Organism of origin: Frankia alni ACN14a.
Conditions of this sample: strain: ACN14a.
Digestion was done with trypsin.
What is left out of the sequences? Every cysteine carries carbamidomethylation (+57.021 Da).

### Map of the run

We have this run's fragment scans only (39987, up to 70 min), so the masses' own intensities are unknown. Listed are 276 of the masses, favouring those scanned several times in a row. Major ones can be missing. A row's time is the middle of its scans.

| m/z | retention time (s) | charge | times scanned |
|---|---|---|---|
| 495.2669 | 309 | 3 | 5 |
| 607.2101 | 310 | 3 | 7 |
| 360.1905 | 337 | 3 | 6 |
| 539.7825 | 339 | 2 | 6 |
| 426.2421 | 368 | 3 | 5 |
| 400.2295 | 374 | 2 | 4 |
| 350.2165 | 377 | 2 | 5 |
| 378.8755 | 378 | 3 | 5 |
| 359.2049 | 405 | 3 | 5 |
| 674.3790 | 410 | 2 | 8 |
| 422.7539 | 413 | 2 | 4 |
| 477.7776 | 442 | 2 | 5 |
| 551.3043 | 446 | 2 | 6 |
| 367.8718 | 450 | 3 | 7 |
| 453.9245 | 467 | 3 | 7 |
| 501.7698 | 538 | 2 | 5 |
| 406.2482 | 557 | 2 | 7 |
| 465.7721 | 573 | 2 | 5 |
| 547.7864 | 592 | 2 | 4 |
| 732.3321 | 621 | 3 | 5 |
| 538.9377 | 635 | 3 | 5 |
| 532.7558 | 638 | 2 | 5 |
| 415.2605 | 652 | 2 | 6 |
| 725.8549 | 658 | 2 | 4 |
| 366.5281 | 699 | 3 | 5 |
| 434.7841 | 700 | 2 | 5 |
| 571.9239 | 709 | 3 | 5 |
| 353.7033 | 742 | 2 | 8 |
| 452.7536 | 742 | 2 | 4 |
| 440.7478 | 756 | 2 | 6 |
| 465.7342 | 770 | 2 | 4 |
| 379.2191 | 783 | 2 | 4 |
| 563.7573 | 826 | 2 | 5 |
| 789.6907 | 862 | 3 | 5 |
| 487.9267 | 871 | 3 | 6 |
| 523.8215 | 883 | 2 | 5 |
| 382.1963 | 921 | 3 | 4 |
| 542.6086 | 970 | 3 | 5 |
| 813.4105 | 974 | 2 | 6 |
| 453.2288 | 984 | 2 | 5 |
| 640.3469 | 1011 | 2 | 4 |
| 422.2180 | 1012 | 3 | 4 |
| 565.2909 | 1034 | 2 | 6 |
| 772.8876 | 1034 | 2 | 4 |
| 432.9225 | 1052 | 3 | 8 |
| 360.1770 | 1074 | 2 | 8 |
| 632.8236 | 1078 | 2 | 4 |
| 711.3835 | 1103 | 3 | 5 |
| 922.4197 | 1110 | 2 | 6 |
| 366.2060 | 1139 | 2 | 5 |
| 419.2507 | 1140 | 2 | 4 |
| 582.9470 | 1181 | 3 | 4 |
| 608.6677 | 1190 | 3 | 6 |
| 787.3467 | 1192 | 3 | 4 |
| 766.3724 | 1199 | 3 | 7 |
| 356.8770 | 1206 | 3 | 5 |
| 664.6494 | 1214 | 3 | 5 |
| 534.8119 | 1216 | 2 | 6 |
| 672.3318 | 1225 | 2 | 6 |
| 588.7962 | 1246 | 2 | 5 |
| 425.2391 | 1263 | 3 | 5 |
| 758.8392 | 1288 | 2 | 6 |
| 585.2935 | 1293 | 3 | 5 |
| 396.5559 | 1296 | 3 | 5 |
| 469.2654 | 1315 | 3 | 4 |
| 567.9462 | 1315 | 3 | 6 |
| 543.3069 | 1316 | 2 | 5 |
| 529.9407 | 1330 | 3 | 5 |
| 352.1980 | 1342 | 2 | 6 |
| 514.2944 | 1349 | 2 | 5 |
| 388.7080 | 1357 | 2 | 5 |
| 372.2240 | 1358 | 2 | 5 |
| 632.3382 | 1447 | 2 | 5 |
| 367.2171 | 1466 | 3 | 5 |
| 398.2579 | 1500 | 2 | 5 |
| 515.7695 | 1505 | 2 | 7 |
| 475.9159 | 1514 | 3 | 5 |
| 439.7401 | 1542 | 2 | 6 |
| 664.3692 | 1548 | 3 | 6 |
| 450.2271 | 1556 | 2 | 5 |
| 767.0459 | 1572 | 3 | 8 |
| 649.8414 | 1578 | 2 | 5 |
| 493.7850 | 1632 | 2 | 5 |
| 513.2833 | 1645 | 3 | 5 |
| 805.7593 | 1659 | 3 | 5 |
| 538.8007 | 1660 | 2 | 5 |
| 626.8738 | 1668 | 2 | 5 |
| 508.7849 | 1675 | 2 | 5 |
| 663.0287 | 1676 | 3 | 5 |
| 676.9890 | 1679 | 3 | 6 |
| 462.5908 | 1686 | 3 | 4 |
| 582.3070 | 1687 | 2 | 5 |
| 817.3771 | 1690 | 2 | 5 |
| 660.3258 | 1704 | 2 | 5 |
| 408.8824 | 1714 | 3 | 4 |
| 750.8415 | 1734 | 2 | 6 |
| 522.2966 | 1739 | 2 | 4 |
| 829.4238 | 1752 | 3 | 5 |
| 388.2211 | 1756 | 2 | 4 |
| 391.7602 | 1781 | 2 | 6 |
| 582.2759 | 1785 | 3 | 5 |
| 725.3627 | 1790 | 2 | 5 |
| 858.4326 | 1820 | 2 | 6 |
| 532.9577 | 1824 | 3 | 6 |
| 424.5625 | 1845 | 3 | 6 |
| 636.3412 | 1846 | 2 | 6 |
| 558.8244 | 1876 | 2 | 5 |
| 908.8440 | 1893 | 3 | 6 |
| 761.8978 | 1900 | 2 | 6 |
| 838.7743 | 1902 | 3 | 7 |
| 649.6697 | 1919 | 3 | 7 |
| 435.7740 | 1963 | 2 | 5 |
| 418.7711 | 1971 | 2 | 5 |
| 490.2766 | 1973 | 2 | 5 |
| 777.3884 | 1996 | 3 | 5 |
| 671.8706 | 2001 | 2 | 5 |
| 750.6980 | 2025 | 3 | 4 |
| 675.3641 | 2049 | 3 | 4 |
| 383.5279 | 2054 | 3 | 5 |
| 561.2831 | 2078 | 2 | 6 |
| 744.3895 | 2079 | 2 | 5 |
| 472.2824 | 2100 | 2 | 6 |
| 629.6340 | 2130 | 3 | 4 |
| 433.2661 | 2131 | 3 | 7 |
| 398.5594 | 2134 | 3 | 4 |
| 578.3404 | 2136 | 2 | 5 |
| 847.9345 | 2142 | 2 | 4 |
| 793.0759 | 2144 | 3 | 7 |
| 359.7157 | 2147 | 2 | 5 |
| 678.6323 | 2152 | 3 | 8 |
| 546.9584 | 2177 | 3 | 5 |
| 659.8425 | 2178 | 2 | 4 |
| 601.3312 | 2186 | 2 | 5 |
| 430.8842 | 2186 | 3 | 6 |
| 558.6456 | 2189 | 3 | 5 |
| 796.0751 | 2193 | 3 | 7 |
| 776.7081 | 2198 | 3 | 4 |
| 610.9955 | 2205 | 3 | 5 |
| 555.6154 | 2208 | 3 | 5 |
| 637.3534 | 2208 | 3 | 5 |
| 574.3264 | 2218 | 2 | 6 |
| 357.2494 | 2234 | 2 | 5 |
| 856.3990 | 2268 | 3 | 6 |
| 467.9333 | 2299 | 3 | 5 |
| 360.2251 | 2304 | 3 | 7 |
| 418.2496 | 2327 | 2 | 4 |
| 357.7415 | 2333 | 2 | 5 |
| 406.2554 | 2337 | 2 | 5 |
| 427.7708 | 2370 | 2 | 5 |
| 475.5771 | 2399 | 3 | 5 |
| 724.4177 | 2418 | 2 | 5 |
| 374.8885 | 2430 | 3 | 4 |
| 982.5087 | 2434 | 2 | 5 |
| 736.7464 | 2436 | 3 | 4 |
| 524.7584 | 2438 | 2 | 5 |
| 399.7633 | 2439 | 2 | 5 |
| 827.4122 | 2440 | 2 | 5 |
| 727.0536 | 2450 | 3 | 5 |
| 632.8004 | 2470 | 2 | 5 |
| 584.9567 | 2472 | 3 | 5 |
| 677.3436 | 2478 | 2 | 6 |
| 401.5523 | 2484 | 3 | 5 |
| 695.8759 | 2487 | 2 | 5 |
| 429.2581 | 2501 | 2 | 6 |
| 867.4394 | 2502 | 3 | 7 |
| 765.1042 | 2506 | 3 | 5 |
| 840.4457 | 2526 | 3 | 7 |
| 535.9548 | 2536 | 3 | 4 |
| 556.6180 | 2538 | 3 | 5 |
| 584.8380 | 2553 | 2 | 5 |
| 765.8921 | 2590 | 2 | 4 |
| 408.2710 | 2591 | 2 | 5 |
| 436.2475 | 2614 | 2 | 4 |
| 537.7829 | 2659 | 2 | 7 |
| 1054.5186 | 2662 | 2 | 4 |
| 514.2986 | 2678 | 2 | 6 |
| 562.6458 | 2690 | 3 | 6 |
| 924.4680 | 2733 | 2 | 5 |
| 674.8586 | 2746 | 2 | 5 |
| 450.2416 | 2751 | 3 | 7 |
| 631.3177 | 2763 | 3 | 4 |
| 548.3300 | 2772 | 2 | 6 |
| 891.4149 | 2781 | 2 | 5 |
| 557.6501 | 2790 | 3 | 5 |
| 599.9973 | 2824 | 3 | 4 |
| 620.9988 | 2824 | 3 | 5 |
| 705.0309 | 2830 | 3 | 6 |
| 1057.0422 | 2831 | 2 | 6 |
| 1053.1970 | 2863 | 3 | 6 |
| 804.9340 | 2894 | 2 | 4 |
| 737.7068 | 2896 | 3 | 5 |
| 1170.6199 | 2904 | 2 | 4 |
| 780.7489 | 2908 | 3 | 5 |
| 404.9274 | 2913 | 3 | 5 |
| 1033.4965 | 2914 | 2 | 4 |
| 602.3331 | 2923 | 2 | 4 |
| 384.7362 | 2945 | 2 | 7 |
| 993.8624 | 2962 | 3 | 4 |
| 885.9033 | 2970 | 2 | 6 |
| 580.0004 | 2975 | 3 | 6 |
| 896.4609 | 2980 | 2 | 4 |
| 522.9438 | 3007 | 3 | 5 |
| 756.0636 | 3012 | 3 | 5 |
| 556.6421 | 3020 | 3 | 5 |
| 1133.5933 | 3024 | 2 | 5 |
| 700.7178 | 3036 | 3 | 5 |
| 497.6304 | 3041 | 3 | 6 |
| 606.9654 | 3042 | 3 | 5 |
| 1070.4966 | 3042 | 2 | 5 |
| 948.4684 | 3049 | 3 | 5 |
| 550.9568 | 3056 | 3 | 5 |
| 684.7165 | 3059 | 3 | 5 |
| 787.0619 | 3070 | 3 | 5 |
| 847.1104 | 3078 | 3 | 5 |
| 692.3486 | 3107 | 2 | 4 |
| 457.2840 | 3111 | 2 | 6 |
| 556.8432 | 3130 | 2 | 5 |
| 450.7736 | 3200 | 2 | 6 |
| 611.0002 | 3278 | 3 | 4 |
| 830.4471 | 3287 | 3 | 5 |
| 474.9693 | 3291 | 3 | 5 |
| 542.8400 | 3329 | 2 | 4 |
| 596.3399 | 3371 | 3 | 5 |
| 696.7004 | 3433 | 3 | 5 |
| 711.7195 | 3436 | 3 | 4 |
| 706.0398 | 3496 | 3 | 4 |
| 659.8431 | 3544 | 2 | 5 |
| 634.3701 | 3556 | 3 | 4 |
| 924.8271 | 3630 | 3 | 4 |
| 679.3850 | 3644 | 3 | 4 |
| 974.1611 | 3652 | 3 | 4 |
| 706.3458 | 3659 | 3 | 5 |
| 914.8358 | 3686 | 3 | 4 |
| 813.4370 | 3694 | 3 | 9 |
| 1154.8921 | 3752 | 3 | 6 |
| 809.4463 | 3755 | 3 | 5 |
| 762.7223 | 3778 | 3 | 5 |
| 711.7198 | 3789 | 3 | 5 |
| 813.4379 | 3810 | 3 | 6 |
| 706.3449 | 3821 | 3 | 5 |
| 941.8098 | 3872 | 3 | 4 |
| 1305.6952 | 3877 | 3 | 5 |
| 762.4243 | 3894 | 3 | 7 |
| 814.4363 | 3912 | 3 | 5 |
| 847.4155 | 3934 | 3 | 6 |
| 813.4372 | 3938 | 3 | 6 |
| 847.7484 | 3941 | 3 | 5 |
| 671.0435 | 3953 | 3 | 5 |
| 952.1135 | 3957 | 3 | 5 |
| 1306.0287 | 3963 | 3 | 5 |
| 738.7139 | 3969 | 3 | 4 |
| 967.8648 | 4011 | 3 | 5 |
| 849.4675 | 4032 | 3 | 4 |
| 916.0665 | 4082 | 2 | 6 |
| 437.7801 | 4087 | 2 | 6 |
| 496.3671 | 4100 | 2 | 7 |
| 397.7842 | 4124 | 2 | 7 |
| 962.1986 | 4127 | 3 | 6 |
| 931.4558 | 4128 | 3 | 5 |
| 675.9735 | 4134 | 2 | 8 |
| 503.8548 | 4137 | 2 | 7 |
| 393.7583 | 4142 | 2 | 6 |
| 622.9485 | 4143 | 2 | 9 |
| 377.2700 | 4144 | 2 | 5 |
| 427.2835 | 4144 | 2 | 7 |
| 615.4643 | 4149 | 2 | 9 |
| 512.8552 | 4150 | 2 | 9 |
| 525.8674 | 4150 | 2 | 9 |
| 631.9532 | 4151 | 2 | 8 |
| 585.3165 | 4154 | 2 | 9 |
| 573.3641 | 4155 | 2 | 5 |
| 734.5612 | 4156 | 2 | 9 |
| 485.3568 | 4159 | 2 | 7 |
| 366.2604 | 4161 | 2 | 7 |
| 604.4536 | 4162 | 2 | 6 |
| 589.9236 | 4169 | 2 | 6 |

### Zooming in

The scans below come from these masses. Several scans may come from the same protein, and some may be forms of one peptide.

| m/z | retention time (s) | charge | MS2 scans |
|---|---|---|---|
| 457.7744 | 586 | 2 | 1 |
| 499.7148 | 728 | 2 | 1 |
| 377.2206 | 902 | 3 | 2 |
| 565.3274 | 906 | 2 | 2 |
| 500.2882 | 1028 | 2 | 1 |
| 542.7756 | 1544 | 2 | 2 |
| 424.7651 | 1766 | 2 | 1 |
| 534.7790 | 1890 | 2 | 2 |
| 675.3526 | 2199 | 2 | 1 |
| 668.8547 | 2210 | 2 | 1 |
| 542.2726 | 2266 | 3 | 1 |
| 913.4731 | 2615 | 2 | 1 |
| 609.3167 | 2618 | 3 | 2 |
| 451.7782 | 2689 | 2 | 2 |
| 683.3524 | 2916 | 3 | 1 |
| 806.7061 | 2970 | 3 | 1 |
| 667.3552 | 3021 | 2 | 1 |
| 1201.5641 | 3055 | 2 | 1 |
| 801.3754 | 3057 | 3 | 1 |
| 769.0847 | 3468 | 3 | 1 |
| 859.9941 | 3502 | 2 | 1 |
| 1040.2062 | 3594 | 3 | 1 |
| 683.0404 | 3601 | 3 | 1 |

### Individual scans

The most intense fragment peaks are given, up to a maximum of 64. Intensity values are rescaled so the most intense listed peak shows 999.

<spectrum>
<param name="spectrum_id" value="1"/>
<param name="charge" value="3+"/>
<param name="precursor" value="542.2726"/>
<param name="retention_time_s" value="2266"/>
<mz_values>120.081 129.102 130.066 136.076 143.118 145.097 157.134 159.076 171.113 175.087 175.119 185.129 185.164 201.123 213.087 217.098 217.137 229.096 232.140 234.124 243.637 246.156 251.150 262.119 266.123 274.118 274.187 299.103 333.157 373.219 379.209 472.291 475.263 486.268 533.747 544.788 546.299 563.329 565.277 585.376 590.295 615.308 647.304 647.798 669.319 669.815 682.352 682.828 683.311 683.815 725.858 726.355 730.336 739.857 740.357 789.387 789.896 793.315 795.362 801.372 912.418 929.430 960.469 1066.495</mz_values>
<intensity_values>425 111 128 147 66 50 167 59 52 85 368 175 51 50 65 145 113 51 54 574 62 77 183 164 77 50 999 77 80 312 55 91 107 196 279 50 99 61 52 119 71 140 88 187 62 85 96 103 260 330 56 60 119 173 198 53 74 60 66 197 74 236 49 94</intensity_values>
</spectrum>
Leading candidate: NFAILHQADEPDVR
Confidence: 99%
Lower-ranked matches: none in contention
Explained peaks:
ion	m/z
imm(F)	120.08
int. AI-CO	157.13
y1	175.12
int. AI	185.13
int. PD	213.09
a2	234.12
y4(2+)	243.64
int. LH	251.15
b2	262.12
int. HQ	266.12
y2	274.19
b3	333.16
int. LHQ	379.21
y4	486.27
y9(2+)	533.75
y10(2+)	590.30
y5	615.31
y12(2+)	682.35
b13(2+)	725.86
b13(2+)+i	726.36
y6	730.34
y7	801.37
y8-NH3	912.42
y8	929.43
y9	1066.50

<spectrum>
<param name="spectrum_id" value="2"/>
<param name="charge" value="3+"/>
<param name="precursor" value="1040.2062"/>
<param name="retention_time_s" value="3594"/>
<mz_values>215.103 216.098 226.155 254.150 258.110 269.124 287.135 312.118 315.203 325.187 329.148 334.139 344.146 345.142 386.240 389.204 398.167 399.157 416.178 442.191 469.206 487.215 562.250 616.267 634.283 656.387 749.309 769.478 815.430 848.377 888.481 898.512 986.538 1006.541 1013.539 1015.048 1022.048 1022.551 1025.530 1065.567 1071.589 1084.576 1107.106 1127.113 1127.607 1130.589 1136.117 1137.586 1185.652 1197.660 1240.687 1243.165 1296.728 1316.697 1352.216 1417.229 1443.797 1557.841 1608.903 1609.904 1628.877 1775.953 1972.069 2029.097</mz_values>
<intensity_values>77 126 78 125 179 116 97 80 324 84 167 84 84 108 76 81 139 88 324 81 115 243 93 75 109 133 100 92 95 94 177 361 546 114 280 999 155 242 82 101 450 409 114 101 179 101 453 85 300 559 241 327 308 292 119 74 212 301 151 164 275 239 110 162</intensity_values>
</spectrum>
Leading candidate: ASQEAFDVELGPVFANFVLADEINRAPAK
Confidence: 90%
Lower-ranked matches: none in contention
Explained peaks:
ion	m/z
int. DV	215.10
int. SQ	216.10
int. GPV	254.15
int. QE	258.11
b3-H2O	269.12
b3	287.14
y3	315.20
int. QEA	329.15
int. AFD	334.14
int. DVE	344.15
int. SQE	345.14
y4	386.24
b4-H2O	398.17
b4	416.18
b5-H2O	469.21
b5	487.22
b6	634.28
y6	656.39
b7	749.31
b8	848.38
y16(2+)	888.48
y8	898.51
y18(2+)	986.54
y19-NH3(2+)	1006.54
y9	1013.54
y19(2+)	1015.05
y20(2+)	1071.59
y10	1084.58
y21-H2O(2+)	1127.11
y21-NH3(2+)	1127.61
y21(2+)	1136.12
y22(2+)	1185.65
y11	1197.66
y23(2+)	1243.17
y12	1296.73
y24(2+)	1316.70
y25(2+)	1352.22
y13	1443.80
y14	1557.84
y15	1628.88
y16	1775.95
y18	1972.07
y19	2029.10

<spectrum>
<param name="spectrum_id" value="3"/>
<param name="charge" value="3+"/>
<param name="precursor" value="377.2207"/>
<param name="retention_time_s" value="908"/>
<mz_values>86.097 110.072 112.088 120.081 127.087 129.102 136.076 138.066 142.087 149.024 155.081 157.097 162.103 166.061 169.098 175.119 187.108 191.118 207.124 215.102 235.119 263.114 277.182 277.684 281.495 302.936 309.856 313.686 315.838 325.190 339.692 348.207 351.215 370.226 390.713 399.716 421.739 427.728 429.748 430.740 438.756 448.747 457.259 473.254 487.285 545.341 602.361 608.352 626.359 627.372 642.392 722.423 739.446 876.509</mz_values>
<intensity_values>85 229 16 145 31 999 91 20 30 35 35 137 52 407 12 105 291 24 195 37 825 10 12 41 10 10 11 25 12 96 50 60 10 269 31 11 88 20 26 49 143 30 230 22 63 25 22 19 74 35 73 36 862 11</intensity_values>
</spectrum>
Leading candidate: GVPHPPRKEL
Confidence: 99%
Lower-ranked matches: none in contention
Explained peaks:
ion	m/z
imm(L/I)	86.10
imm(H)	110.07
imm(R-NH3)	112.09
a2	129.10
b2	157.10
int. PH-CO	207.12
int. PH	235.12
y8(3+)	325.19
int. PPR	351.22
y6(2+)	370.23
y7-H2O(2+)	429.75
y7(2+)	438.76
y8(2+)	487.29
y4	545.34
int. PPRKE	608.35
y5	642.39
y6-NH3	722.42
y6	739.45
y7	876.51

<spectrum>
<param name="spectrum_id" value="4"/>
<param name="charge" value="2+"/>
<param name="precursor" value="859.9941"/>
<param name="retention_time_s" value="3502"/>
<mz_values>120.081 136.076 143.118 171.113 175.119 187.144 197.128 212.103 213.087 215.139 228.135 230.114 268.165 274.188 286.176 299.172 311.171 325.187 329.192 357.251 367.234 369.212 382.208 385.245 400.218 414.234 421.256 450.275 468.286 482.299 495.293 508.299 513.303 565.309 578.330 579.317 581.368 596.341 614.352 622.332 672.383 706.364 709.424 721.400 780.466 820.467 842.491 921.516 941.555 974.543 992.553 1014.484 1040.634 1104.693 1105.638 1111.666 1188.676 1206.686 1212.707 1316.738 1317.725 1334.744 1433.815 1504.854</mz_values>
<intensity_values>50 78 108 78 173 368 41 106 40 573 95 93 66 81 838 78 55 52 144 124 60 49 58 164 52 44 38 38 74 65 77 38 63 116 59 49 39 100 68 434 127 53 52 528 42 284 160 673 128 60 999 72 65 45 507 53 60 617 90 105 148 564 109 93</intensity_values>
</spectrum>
Leading candidate: TLAVQTLATVVGGSFVR
Confidence: 99%
Lower-ranked matches: none in contention
Explained peaks:
ion	m/z
imm(F)	120.08
int. AV-CO	143.12
int. AV	171.11
y1	175.12
a2	187.14
b2-H2O	197.13
int. QT-H2O	212.10
b2	215.14
int. VQ	228.14
int. QT	230.11
b3-H2O	268.17
y2	274.19
b3	286.18
int. AVQ	299.17
a4	357.25
b4-H2O	367.23
b4	385.25
int. AVQT	400.22
int. QTLA	414.23
y3	421.26
b5-H2O	495.29
b5	513.30
y5	565.31
b6-H2O	596.34
b6	614.35
y6	622.33
b7-H2O	709.42
y7	721.40
b8-H2O	780.47
y8	820.47
y9	921.52
y10-H2O	974.54
y10	992.55
y11	1105.64
y12-H2O	1188.68
y12	1206.69
y13-H2O	1316.74
y13-NH3	1317.73
y13	1334.74
y14	1433.82
y15	1504.85

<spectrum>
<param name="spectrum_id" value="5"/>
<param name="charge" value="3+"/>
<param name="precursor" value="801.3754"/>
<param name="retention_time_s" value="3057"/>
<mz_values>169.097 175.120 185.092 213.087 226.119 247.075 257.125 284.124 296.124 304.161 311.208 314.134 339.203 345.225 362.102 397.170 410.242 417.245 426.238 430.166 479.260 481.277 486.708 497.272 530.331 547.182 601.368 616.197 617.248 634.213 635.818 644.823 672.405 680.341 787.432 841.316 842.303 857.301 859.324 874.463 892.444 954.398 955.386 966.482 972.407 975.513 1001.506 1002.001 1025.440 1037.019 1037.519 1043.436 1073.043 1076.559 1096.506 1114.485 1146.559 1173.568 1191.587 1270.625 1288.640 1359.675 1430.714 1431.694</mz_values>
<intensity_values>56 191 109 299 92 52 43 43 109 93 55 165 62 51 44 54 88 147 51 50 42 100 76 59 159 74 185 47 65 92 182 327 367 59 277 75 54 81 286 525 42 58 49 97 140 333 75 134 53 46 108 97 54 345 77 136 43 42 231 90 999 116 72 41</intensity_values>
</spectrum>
Leading candidate: MDDGQSPAGLAAPDTTSDAALLER
Confidence: 99%
Lower-ranked matches: none in contention
Explained peaks:
ion	m/z
int. PA	169.10
y1	175.12
int. SP	185.09
int. PD	213.09
int. PAG	226.12
b2	247.08
int. APD	284.12
int. PDT-H2O	296.12
y2	304.16
int. PDT	314.13
int. PAGL	339.20
b3	362.10
int. PAGLA	410.24
y3	417.25
int. PAGLAA	481.28
y4	530.33
b5	547.18
y5	601.37
b6	634.21
y12-H2O(2+)	635.82
y12(2+)	644.82
y6	672.41
y13(2+)	680.34
y7	787.43
b9-H2O	841.32
b9-NH3	842.30
b9	859.32
y8	874.46
b10-H2O	954.40
b10-NH3	955.39
b10	972.41
y9	975.51
b11-H2O	1025.44
y10	1076.56
b12	1114.49
y11-H2O	1173.57
y11	1191.59
y12-H2O	1270.63
y12	1288.64
y13	1359.68
y14	1430.71

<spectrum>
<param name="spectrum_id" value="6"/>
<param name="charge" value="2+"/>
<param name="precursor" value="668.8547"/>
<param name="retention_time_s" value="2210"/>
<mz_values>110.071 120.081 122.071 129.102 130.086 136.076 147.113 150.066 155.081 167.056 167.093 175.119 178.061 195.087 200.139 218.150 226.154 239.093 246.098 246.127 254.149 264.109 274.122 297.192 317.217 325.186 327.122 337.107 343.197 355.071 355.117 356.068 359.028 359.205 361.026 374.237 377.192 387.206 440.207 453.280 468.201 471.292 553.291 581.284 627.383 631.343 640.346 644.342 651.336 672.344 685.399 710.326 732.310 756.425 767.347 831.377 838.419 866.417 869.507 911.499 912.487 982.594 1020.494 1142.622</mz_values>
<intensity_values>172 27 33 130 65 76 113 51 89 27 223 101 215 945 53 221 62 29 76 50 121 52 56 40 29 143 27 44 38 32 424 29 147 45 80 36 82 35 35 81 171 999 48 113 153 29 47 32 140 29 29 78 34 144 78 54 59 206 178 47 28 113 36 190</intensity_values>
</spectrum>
Leading candidate: GHCLLEGVPGVAK
Confidence: 99%
Lower-ranked matches: none in contention
Explained peaks:
ion	m/z
imm(H)	110.07
y1-H2O	129.10
y1-NH3	130.09
y1	147.11
int. PG	155.08
a2	167.09
b2	195.09
y2-H2O	200.14
y2	218.15
int. CL-CO	246.13
int. GVP	254.15
int. CL	274.12
y3	317.22
int. PGVA	325.19
a3	327.12
b3-H2O	337.11
b3	355.12
y4	374.24
int. CLL	387.21
a4	440.21
b4	468.20
y5	471.29
a5	553.29
b5	581.28
y7	627.38
y12-H2O(2+)	631.34
y12(2+)	640.35
b6	710.33
y8	756.43
b7	767.35
a8	838.42
b8	866.42
y9	869.51
y10	982.59
b10	1020.49
y11	1142.62

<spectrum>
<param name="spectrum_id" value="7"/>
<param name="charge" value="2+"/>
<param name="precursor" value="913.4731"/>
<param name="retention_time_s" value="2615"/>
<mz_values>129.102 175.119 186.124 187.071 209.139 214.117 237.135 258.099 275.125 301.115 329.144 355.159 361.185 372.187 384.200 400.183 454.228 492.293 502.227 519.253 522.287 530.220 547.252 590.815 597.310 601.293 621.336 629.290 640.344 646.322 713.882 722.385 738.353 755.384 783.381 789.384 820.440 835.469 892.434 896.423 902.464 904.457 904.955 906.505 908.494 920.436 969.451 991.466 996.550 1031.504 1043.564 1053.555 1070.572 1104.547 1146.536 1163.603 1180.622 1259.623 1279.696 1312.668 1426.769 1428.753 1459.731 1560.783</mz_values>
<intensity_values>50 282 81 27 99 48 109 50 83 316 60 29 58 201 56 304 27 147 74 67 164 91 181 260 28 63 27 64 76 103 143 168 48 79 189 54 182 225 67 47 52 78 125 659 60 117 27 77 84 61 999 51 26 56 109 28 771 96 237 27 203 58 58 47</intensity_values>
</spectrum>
Leading candidate: ADNVFVHHAITEFAVR
Confidence: 99%
Lower-ranked matches: none in contention
Explained peaks:
ion	m/z
y1	175.12
int. NV-CO	186.12
b2	187.07
int. VH-CO	209.14
int. NV	214.12
int. VH	237.14
int. HH	275.13
b3	301.12
int. DNV	329.14
int. NVF	361.19
a4	372.19
b4	400.18
y4	492.29
a5	519.25
y9(2+)	522.29
b5-NH3	530.22
b5	547.25
y10(2+)	590.82
y5	621.34
b6-NH3	629.29
y11(2+)	640.34
b6	646.32
y12(2+)	713.88
y6	722.39
a7	755.38
b7	783.38
y14(2+)	820.44
y7	835.47
p-H2O(2+)	904.46
p-NH3(2+)	904.96
y8	906.51
b8	920.44
b9	991.47
y9	1043.56
y10-NH3	1163.60
y10	1180.62
y11	1279.70
y12	1426.77

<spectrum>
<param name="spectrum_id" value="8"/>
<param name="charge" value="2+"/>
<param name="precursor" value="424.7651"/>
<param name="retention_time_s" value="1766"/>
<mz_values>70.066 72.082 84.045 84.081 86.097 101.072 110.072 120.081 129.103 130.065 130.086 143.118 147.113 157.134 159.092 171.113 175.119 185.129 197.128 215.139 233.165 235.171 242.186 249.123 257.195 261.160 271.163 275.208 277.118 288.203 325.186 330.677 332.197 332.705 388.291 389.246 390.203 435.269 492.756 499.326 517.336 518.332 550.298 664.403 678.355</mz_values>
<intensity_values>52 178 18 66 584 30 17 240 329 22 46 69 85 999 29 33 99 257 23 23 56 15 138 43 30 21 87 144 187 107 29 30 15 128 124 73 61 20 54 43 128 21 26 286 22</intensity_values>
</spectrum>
Leading candidate: ALFEIKK
Confidence: 99%
Lower-ranked matches: none in contention
Explained peaks:
ion	m/z
imm(E-H2O)	84.05
imm(K-NH3)	84.08
imm(L/I)	86.10
imm(F)	120.08
y1-H2O	129.10
y1-NH3	130.09
y1	147.11
a2	157.13
b2	185.13
int. LF-CO	233.17
int. IK	242.19
int. FE-CO	249.12
y2-H2O	257.20
int. LF	261.16
y2	275.21
int. FE	277.12
b3	332.20
y5(2+)	332.71
y3	388.29
y6(2+)	389.25
int. LFE	390.20
y4-H2O	499.33
y4	517.34
y5	664.40

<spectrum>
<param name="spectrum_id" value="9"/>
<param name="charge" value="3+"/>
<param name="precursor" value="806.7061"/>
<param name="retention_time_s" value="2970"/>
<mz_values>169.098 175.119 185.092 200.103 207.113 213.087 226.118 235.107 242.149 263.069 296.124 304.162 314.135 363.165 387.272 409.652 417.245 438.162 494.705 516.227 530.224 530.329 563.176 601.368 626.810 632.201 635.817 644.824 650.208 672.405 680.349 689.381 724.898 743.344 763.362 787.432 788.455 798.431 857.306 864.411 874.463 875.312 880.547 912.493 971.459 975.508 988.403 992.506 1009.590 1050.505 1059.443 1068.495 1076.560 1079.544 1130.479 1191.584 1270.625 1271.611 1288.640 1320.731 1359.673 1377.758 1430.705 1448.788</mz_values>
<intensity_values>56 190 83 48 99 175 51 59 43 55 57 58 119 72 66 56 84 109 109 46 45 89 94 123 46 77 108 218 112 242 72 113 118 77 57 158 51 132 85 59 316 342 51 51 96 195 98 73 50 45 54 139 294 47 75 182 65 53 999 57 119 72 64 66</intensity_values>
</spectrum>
Compared with scan 5, the neutral mass is about 15.99 Da heavier. The peaks in common include scan 5's y8, y9, y10, y11, y12, y12(2+), y13 and y14. Moved by the same mass: that scan's b2 to 263.07, b5 to 563.18, b6 to 650.21, b9 to 875.31, b10 to 988.40.
Leading candidate: M(ox)DDGQSPAGLAAPDTTSDAALLER
Confidence: 99%
Lower-ranked matches: none in contention
Explained peaks:
ion	m/z
int. PA	169.10
y1	175.12
int. SP	185.09
int. PD	213.09
int. PAG	226.12
int. AGL	242.15
b2	263.07
int. PDT-H2O	296.12
y2	304.16
int. PDT	314.14
y3	417.25
y4	530.33
b5	563.18
y5	601.37
b6-H2O	632.20
y12-H2O(2+)	635.82
y12(2+)	644.82
b6	650.21
y6	672.41
y7	787.43
b9-H2O	857.31
y8	874.46
b9	875.31
y9	975.51
b10	988.40
y20(2+)	992.51
b11	1059.44
y10	1076.56
b12	1130.48
y11	1191.58
y12-H2O	1270.63
y12-NH3	1271.61
y12	1288.64
y13	1359.67
y14	1430.71
Likely co-fragmented peptide: YAQACNLFAGPDVEHKLDVLR (3+), giving b2 235.11, b3 363.17, y3 387.27, y11 1320.73, y13 1448.79

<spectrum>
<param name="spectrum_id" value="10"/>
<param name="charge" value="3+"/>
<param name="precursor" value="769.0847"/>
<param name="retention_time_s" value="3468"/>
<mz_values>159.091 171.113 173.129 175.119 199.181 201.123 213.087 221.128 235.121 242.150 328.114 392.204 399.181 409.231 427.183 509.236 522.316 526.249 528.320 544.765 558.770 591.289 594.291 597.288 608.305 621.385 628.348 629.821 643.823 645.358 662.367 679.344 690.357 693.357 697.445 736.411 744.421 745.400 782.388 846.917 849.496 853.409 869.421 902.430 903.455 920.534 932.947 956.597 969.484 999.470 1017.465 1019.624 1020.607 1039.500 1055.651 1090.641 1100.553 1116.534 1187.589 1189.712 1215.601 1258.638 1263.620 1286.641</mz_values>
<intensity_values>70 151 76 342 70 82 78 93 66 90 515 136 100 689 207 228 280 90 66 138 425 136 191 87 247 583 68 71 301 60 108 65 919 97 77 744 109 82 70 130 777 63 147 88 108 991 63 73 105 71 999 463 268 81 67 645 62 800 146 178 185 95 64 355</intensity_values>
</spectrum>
Leading candidate: GRDYVVPDDVVAVALDVLPHR
Confidence: 99%
Lower-ranked matches: none in contention
Explained peaks:
ion	m/z
int. VA	171.11
y1	175.12
int. PD	213.09
int. PH	235.12
int. AVA	242.15
int. PDD	328.11
y3-NH3	392.20
y3	409.23
int. VPDD	427.18
b9(2+)	509.24
y4	522.32
int. PDDVV	526.25
b10(2+)	558.77
b5	591.29
int. PDDVVA	597.29
b11(2+)	608.31
y5	621.39
b12(2+)	643.82
a6	662.37
b6	690.36
b13(2+)	693.36
y6	736.41
y7	849.50
b8	902.43
y8	920.53
b9	1017.47
y10	1090.64
b10	1116.53
y11	1189.71
b11	1215.60
a12	1258.64
b12	1286.64

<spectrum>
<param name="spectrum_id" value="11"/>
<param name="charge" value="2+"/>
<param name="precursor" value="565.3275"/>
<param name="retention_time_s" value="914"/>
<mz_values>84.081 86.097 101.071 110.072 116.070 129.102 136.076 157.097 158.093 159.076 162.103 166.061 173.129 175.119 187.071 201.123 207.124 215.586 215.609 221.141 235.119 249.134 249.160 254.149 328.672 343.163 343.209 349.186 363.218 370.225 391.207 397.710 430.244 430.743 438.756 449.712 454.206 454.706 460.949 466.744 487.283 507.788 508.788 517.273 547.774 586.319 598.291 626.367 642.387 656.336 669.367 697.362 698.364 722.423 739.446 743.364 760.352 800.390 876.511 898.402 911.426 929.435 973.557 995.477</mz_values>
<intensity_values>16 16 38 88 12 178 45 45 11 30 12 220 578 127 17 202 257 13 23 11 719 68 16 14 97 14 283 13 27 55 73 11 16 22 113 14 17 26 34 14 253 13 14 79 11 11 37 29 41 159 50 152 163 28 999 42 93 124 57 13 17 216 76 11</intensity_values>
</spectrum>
Same neutral mass as scan 3, in a different charge state and at about the same time. The peaks in common include scan 3's b2, y5, y6, y6(2+), y7, y7(2+) and y8(2+).
Leading candidate: GVPHPPRKEL
Confidence: 90%
Lower-ranked matches: none in contention
Explained peaks:
ion	m/z
imm(K-NH3)	84.08
imm(L/I)	86.10
imm(H)	110.07
a2	129.10
b2	157.10
b3	254.15
y6(2+)	370.23
b4	391.21
y7-NH3(2+)	430.24
y7(2+)	438.76
y8(2+)	487.28
y5	642.39
y6-NH3	722.42
y6	739.45
y7	876.51
y8	973.56
Likely co-fragmented peptide: TVEGSPTDPAR (2+), giving y1 175.12, b2 201.12, y3 343.21, y6 656.34, y7 743.36, y8 800.39, y9 929.44

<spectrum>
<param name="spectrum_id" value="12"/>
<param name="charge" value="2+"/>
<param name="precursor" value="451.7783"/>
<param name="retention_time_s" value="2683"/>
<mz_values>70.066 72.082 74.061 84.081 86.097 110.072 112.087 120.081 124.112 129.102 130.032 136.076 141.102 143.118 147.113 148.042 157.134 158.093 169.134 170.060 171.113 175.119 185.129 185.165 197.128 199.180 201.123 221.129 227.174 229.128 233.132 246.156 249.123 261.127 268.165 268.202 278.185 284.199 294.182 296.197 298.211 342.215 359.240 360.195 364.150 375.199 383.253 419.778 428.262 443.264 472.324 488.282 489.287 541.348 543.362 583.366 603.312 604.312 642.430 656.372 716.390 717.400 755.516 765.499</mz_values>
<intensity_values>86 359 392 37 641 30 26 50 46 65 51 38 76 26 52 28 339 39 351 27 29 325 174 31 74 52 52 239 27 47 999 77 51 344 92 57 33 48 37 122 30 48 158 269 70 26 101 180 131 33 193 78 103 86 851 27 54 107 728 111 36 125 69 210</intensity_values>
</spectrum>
Leading candidate: M(ox)LVALLAR
Confidence: 99%
Lower-ranked matches: none in contention
Explained peaks:
ion	m/z
imm(V)	72.08
imm(L/I)	86.10
imm(R-NH3)	112.09
int. VA-CO	143.12
y1-NH3	158.09
int. VA	171.11
y1	175.12
b2-CH4SO	197.13
int. LL-CO	199.18
int. LL	227.17
y2-NH3	229.13
a2	233.13
y2	246.16
b2	261.13
int. LVA	284.20
b3-CH4SO	296.20
y3-NH3	342.22
y3	359.24
b3	360.20
p-CH4SO(2+)	419.78
p-NH3(2+)	443.26
y4	472.32
y5	543.36
y6	642.43
y7	755.52
Likely co-fragmented peptide: ALLDLAER (2+), giving b2 185.13, b3 298.21, y3 375.20, y4 488.28, y5 603.31, y6 716.39

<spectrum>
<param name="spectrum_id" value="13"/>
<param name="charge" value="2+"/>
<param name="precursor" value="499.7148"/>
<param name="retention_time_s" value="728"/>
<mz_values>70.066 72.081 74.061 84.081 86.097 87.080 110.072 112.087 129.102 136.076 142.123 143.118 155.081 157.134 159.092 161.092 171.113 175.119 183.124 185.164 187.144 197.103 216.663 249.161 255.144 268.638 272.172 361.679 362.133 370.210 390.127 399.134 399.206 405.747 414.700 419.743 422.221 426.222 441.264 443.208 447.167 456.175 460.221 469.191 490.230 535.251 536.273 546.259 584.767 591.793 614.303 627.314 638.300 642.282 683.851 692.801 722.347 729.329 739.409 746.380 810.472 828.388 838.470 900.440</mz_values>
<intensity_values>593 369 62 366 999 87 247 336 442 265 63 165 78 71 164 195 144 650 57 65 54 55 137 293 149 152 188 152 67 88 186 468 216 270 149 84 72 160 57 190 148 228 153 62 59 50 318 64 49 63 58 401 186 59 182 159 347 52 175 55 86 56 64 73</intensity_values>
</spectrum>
Leading candidate: unidentified

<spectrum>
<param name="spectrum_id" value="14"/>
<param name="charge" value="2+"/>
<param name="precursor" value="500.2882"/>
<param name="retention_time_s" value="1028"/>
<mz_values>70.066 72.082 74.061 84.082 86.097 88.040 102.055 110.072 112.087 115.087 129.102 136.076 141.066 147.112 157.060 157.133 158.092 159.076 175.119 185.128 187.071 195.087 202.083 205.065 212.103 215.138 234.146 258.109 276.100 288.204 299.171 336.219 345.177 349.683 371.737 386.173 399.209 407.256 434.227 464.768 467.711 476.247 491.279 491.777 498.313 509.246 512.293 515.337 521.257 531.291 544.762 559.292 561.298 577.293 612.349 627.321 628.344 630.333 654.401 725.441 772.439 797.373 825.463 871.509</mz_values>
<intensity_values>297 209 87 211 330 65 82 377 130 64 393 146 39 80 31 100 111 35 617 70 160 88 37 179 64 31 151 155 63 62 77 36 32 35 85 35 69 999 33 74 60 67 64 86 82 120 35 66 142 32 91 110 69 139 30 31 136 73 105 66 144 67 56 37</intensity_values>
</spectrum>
Leading candidate: ADAAGVALRR
Confidence: 95%
Lower-ranked matches: none in contention
Explained peaks:
ion	m/z
imm(V)	72.08
imm(L/I)	86.10
imm(D)	88.04
imm(R-NH3)	112.09
int. AL-CO	157.13
y1-NH3	158.09
a2	159.08
y1	175.12
int. AL	185.13
b2	187.07
b3	258.11
int. AAGV	299.17
y6(2+)	336.22
y7(2+)	371.74
b5	386.17
y8(2+)	407.26
y9(2+)	464.77
p-H2O(2+)	491.28
p-NH3(2+)	491.78
y4-NH3	498.31
y4	515.34
y6-NH3	654.40
y7-NH3	725.44
b9	825.46

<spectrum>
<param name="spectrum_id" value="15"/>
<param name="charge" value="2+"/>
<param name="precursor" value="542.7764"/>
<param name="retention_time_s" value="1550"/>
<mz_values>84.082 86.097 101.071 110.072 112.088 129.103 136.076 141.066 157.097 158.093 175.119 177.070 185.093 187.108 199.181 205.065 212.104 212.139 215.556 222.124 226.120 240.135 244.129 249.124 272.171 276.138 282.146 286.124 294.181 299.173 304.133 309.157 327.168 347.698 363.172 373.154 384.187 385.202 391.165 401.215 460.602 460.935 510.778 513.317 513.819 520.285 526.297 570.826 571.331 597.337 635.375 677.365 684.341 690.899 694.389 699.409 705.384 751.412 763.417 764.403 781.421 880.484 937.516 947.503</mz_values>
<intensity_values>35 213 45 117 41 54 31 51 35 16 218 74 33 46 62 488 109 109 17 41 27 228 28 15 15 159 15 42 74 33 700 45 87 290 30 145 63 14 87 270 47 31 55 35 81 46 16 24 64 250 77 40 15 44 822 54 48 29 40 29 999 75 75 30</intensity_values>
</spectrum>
Leading candidate: M(ox)GVSPPVPER
Confidence: 99%
Lower-ranked matches: none in contention
Explained peaks:
ion	m/z
imm(R-NH3)	112.09
int. GV-CO	129.10
b2-CH4SO	141.07
int. GV	157.10
y1-NH3	158.09
y1	175.12
a2	177.07
int. SP	185.09
int. VS	187.11
b2	205.07
int. GVS-H2O	226.12
b3-CH4SO	240.14
int. GVS	244.13
a3	276.14
int. SPP	282.15
b3-H2O	286.12
int. PPV	294.18
y5(2+)	299.17
b3	304.13
b4-CH4SO	327.17
y6(2+)	347.70
a4	363.17
b4-H2O	373.15
y3-NH3	384.19
b4	391.17
y3	401.22
p-CH4SO(2+)	510.78
y5	597.34
y6-NH3	677.37
b7	684.34
y6	694.39
y7-H2O	763.42
y7	781.42
y8	880.48
y9	937.52

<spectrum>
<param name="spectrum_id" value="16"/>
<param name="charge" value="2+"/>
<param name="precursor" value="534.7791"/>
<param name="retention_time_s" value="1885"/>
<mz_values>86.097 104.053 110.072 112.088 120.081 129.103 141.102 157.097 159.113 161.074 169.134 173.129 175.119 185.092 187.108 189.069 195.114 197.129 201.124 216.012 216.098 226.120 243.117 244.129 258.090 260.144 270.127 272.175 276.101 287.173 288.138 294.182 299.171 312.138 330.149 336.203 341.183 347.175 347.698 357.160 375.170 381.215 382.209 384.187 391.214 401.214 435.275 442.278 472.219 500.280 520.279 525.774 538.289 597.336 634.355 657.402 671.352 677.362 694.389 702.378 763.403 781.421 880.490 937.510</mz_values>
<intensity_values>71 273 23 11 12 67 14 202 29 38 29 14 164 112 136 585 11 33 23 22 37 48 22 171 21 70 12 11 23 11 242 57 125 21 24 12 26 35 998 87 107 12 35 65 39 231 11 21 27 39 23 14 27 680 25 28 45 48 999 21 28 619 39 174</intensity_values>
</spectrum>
Compared with scan 15, the neutral mass is about 15.99 Da lighter. Recurring here: scan 15's y3, y5, y5(2+), y6, y6(2+), y7, y8 and y9. Moved by the same mass: that scan's b2 to 189.07, b3 to 288.14, b4 to 375.17.
Leading candidate: MGVSPPVPER
Confidence: 99%
Lower-ranked matches: none in contention
Explained peaks:
ion	m/z
imm(M)	104.05
imm(R-NH3)	112.09
int. GV-CO	129.10
int. GV	157.10
int. VS-CO	159.11
a2	161.07
int. PV-CO	169.13
y1	175.12
int. SP	185.09
int. VS	187.11
b2	189.07
int. PP	195.11
int. PV	197.13
int. GVS-H2O	226.12
int. GVS	244.13
a3	260.14
b3-H2O	270.13
b3	288.14
int. PPV	294.18
y5(2+)	299.17
int. GVSP	341.18
a4	347.18
y6(2+)	347.70
b4-H2O	357.16
b4	375.17
int. VSPP	381.22
y7-H2O(2+)	382.21
y3-NH3	384.19
y7(2+)	391.21
y3	401.21
b5	472.22
y4	500.28
int. PPVPE	520.28
p-H2O(2+)	525.77
y5	597.34
y6-NH3	677.36
y6	694.39
y7-H2O	763.40
y7	781.42
y8	880.49
y9	937.51

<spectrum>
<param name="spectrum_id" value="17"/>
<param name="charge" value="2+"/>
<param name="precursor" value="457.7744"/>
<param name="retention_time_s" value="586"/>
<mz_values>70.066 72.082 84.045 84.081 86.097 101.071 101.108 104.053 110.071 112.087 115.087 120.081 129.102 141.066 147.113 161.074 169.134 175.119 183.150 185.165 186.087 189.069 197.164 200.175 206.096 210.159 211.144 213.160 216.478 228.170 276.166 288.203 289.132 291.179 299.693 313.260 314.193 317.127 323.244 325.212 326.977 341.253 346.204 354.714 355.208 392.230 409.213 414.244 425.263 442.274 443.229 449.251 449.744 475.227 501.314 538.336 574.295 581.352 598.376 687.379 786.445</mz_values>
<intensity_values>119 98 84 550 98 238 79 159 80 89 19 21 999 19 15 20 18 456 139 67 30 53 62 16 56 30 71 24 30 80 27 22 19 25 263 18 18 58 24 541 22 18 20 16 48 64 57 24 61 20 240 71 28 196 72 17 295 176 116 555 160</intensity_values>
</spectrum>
Leading candidate: KVIVGQDR
Confidence: 99%
Lower-ranked matches: none in contention
Explained peaks:
ion	m/z
imm(V)	72.08
imm(Q-NH3)	84.05
imm(K-NH3)	84.08
imm(L/I)	86.10
imm(Q)	101.07
a1	101.11
imm(R-NH3)	112.09
y1	175.12
a2	200.18
b2-H2O	210.16
b2-NH3	211.14
b2	228.17
a3	313.26
b3-H2O	323.24
b3	341.25
y4	475.23
y5	574.30
y6	687.38
y7	786.45

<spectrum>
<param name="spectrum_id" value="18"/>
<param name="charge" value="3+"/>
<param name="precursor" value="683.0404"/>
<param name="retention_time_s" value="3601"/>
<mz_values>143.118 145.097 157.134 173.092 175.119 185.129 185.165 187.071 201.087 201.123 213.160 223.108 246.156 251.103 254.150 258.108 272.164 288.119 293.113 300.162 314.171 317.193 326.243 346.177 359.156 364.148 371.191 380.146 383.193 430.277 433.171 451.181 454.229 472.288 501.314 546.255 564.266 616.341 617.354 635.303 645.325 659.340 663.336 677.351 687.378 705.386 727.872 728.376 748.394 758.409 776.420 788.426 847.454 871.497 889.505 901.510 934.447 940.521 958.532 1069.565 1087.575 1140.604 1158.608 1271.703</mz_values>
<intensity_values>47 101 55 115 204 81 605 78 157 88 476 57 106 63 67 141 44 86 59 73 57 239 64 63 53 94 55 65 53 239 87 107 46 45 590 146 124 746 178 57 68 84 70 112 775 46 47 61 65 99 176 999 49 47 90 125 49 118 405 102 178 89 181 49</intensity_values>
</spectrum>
Leading candidate: LVLSYEALAEGLTADAIAAR
Confidence: 99%
Lower-ranked matches: none in contention
Explained peaks:
ion	m/z
int. TA-CO	145.10
int. AL-CO	157.13
int. TA	173.09
y1	175.12
int. AL	185.13
a2	185.17
int. EG	187.07
int. EA	201.09
int. LS	201.12
b2	213.16
int. SY-CO	223.11
y2	246.16
int. SY	251.10
int. AEG	258.11
int. TAD	288.12
int. YE	293.11
int. EAL	314.17
y3	317.19
b3	326.24
int. TADA	359.16
int. YEA	364.15
int. LAEG	371.19
int. SYE	380.15
y4	430.28
int. SYEA	451.18
y5	501.31
y6	616.34
y7	687.38
b6	705.39
y15-NH3(2+)	727.87
y15-NH3(2+)+i	728.38
b7-H2O	758.41
b7	776.42
y8	788.43
b8-H2O	871.50
b8	889.51
y9	901.51
y10-H2O	940.52
y10	958.53
y11-H2O	1069.57
y11	1087.58
y12-H2O	1140.60
y12	1158.61
y13	1271.70

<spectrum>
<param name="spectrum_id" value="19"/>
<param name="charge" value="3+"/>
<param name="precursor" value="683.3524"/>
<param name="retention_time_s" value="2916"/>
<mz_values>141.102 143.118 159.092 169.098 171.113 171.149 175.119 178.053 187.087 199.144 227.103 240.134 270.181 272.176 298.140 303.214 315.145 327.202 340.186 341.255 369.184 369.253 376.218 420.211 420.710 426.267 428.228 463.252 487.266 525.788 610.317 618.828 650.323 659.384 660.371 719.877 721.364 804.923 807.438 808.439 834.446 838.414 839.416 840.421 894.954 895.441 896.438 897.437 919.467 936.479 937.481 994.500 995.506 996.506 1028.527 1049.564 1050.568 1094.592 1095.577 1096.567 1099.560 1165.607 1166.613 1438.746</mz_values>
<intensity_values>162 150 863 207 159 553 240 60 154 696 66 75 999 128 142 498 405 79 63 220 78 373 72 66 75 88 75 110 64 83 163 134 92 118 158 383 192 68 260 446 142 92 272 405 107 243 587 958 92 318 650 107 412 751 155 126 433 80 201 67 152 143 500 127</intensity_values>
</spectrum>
Leading candidate: APAEAGLPELAGHLAYGASPR
Confidence: 90%
Lower-ranked matches: none in contention
Explained peaks:
ion	m/z
a2	141.10
b2	169.10
y1	175.12
b3	240.13
y2	272.18
int. PAE	298.14
int. LPE	340.19
b4	369.18
y5	487.27
b7	610.32
y6	650.32
y14(2+)	719.88
y7	721.36
y16(2+)	804.92
y8	834.45
y18-NH3(2+)	896.44
b20(2+)	937.48
y10	1028.53
y11	1099.56
y14	1438.75
Likely co-fragmented peptide: VVAVVGPMFSGATK (2+), giving b2 199.14, b3 270.18, b4 369.25, y4 376.22, y5 463.25, y8 838.41, y9 895.44, y10 994.50

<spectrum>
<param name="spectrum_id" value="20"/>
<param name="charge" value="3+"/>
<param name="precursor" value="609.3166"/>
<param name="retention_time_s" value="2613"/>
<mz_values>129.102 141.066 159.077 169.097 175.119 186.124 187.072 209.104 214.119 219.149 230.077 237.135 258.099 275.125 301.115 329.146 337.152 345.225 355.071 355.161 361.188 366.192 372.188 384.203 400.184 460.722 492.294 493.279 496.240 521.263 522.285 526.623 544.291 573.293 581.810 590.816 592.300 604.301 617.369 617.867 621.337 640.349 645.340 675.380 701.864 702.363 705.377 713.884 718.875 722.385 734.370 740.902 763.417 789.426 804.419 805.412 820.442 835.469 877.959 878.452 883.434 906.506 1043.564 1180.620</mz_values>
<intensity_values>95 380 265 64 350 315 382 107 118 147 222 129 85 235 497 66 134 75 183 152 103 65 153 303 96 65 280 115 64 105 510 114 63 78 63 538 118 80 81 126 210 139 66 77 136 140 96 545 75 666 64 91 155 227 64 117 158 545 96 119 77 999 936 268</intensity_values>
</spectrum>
The same neutral mass as scan 7, at another charge and at about the same time. Recurring here: that scan's y8, y9, y9(2+), y10, y10(2+), y11(2+), y12(2+) and y14(2+).
Leading candidate: ADNVFVHHAITEFAVR
Confidence: 99%
Lower-ranked matches: none in contention
Explained peaks:
ion	m/z
a2	159.08
y1	175.12
int. NV-CO	186.12
b2	187.07
int. HA	209.10
int. NV	214.12
int. DN	230.08
int. VH	237.14
int. HH	275.13
b3	301.12
int. DNV	329.15
y3	345.23
int. NVF	361.19
a4	372.19
int. FVH	384.20
b4	400.18
b8(2+)	460.72
y4	492.29
b9(2+)	496.24
int. FVHH	521.26
y9(2+)	522.29
y10-H2O(2+)	581.81
y10(2+)	590.82
y5	621.34
y11(2+)	640.35
y12-NH3(2+)	705.38
y12(2+)	713.88
y6	722.39
y13(2+)	763.42
y14(2+)	820.44
y7	835.47
y15(2+)	877.96
y8	906.51
y9	1043.56
y10	1180.62

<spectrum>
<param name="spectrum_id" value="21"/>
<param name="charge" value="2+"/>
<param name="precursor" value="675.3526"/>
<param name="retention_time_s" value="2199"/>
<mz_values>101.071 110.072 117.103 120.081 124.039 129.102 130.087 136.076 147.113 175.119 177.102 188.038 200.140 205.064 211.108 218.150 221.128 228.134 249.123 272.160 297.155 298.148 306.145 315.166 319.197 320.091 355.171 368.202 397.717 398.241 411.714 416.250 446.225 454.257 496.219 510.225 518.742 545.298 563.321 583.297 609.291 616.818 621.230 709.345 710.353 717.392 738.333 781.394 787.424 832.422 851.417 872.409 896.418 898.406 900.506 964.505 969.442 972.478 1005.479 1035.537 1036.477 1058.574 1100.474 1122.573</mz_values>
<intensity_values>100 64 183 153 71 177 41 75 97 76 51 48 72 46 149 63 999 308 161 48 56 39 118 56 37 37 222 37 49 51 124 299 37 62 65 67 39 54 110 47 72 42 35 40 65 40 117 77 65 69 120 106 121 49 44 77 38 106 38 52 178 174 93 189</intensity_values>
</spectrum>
Leading candidate: VQSALLEVM(ox)SEK
Confidence: 99%
Lower-ranked matches: none in contention
Explained peaks:
ion	m/z
imm(Q)	101.07
y1-H2O	129.10
y1-NH3	130.09
y1	147.11
a2	200.14
b2-NH3	211.11
b2	228.13
int. SAL	272.16
b3-H2O	297.16
b3	315.17
y4-CH4SO	446.23
y4	510.23
y5	609.29
y11-H2O(2+)	616.82
y6	738.33
y7-CH4SO	787.42
y7	851.42
y8-CH4SO	900.51
y8	964.51
y9	1035.54
y10-CH4SO	1058.57
y10	1122.57
Likely co-fragmented peptide: TFGM(ox)DAM(ox)FPTAK (2+), giving y2 218.15, b2 249.12, b3 306.15, y3 319.20, y4 416.25, y5 563.32, y6 710.35, y7 781.39, y8 896.42, y10 1100.47

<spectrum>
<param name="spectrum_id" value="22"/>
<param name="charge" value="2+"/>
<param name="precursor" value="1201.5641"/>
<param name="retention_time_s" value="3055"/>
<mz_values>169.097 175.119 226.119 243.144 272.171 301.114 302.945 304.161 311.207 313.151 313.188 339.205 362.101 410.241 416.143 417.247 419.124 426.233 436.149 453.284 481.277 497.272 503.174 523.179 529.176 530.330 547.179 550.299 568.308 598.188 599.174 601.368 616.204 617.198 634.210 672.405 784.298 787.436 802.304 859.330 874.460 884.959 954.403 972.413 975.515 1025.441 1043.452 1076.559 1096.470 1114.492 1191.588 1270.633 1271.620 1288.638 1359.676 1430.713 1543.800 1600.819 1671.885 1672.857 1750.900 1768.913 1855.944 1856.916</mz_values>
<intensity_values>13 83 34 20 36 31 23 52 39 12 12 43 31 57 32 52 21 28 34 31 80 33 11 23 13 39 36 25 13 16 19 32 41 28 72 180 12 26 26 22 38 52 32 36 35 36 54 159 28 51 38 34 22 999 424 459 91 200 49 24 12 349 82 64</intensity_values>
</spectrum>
The same neutral mass as scan 5, in a different charge state and at about the same time. Shared peaks include that scan's y7, y8, y9, y10, y11, y12, y13 and y14.
Leading candidate: MDDGQSPAGLAAPDTTSDAALLER
Confidence: 99%
Lower-ranked matches: none in contention
Explained peaks:
ion	m/z
int. PA	169.10
y1	175.12
int. PAG	226.12
int. DGQ	301.11
y2	304.16
int. QSP	313.15
int. AGLA	313.19
int. PAGL	339.21
b3	362.10
int. PAGLA	410.24
int. DDGQ	416.14
y3	417.25
b4	419.12
int. PAGLAA	481.28
b5-H2O	529.18
y4	530.33
b5	547.18
y5	601.37
b6-H2O	616.20
b6	634.21
y6	672.41
b8-H2O	784.30
y7	787.44
b8	802.30
b9	859.33
y8	874.46
y18(2+)	884.96
b10-H2O	954.40
b10	972.41
y9	975.52
b11-H2O	1025.44
b11	1043.45
y10	1076.56
b12-H2O	1096.47
b12	1114.49
y11	1191.59
y12-H2O	1270.63
y12-NH3	1271.62
y12	1288.64
y13	1359.68
y14	1430.71
y15	1543.80
y16	1600.82
y18-H2O	1750.90
y18	1768.91
y19	1855.94

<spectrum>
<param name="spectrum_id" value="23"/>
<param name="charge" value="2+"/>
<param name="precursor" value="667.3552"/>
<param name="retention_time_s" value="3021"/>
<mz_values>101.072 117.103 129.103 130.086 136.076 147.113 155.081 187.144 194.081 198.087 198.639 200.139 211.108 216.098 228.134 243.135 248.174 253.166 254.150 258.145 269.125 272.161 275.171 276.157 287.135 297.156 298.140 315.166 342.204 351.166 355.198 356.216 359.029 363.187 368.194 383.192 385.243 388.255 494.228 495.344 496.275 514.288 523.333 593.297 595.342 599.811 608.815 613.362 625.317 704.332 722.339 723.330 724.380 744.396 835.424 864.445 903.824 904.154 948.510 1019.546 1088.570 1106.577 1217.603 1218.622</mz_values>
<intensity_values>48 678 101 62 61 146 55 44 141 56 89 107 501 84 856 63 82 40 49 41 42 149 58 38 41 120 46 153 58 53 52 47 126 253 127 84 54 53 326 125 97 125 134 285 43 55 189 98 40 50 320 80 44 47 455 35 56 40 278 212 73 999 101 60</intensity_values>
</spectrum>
Against scan 21, this peptide measures about 15.99 Da lighter. Recurring here: that scan's b2, b3 and y1. Shifted by that mass: that scan's y4 to 494.23, y5 to 593.30, y6 to 722.34, y7 to 835.42, y8 to 948.51.
Leading candidate: VQSALLEVMSEK
Confidence: 99%
Lower-ranked matches: none in contention
Explained peaks:
ion	m/z
imm(Q)	101.07
y1-H2O	129.10
y1-NH3	130.09
y1	147.11
int. QS-H2O	198.09
a2	200.14
b2-NH3	211.11
int. QS	216.10
b2	228.13
int. LE	243.14
int. SAL-H2O	254.15
y2-H2O	258.15
int. QSA-H2O	269.13
int. SAL	272.16
y2	276.16
int. QSA	287.14
b3-H2O	297.16
b3-NH3	298.14
b3	315.17
int. LEV	342.20
int. LLE	356.22
y3	363.19
b4-H2O	368.19
int. SALL	385.24
y4	494.23
y5	593.30
b6-NH3	595.34
y11-H2O(2+)	608.82
y6-H2O	704.33
y6	722.34
y7	835.42
y8	948.51
y9	1019.55
y10-H2O	1088.57
y10	1106.58
y11-NH3	1217.60

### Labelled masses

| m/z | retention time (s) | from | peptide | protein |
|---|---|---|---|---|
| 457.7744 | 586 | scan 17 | KVIVGQDR | Probable transcriptional regulatory protein (Q0RNS8) |
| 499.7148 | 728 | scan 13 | not assigned | - |
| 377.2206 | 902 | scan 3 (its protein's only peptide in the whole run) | GVPHPPRKEL | Preprotein translocase subunit YajC (Q0RNU5) (rests on one peptide) |
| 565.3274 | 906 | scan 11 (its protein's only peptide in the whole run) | GVPHPPRKEL | Preprotein translocase subunit YajC (Q0RNU5) (rests on one peptide) |
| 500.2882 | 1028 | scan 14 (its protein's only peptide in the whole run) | ADAAGVALRR | Oxidoreductase, Rieske [2Fe-2S] region (Q0RQR1) (rests on one peptide) |
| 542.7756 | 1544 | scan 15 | M(ox)GVSPPVPER | Probable transcriptional regulatory protein (Q0RNS8) |
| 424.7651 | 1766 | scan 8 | ALFEIKK | Probable transcriptional regulatory protein (Q0RNS8) |
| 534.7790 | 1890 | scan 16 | MGVSPPVPER | Probable transcriptional regulatory protein (Q0RNS8) |
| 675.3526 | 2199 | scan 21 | VQSALLEVM(ox)SEK | Probable transcriptional regulatory protein (Q0RNS8) |
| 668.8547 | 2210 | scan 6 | GHCLLEGVPGVAK | Probable transcriptional regulatory protein (Q0RNS8) |
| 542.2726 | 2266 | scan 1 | NFAILHQADEPDVR | HipA protein (Q0RU08) |
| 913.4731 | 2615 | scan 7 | ADNVFVHHAITEFAVR | Probable transcriptional regulatory protein (Q0RNS8) |
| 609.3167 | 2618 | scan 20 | ADNVFVHHAITEFAVR | Probable transcriptional regulatory protein (Q0RNS8) |
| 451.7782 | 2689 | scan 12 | M(ox)LVALLAR | Probable transcriptional regulatory protein (Q0RNS8) |
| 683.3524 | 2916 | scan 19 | APAEAGLPELAGHLAYGASPR | Probable transcriptional regulatory protein (Q0RNS8) |
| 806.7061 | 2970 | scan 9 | M(ox)DDGQSPAGLAAPDTTSDAALLER | Probable transcriptional regulatory protein (Q0RNS8) |
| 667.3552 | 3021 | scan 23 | VQSALLEVMSEK | Probable transcriptional regulatory protein (Q0RNS8) |
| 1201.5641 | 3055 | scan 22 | MDDGQSPAGLAAPDTTSDAALLER | Probable transcriptional regulatory protein (Q0RNS8) |
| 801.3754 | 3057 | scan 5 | MDDGQSPAGLAAPDTTSDAALLER | Probable transcriptional regulatory protein (Q0RNS8) |
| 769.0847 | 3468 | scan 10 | GRDYVVPDDVVAVALDVLPHR | Probable transcriptional regulatory protein (Q0RNS8) |
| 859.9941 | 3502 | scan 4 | TLAVQTLATVVGGSFVR | Probable transcriptional regulatory protein (Q0RNS8) |
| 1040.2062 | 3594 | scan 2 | ASQEAFDVELGPVFANFVLADEINRAPAK | Probable transcriptional regulatory protein (Q0RNS8) |
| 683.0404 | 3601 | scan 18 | LVLSYEALAEGLTADAIAAR | Probable transcriptional regulatory protein (Q0RNS8) |

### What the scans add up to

- Scans 2, 4, 5, 6, 7, 8, 9, 10, 12, 15, 16, 17, 18, 19, 20, 21, 22 and 23: 13 peptides of Probable transcriptional regulatory protein (FRAAL2159, Q0RNS8). These scans cover residues 1-38, 43-80, 100-140, 201-210, 224-239, 246-266 and 283-323 of its 370 residues.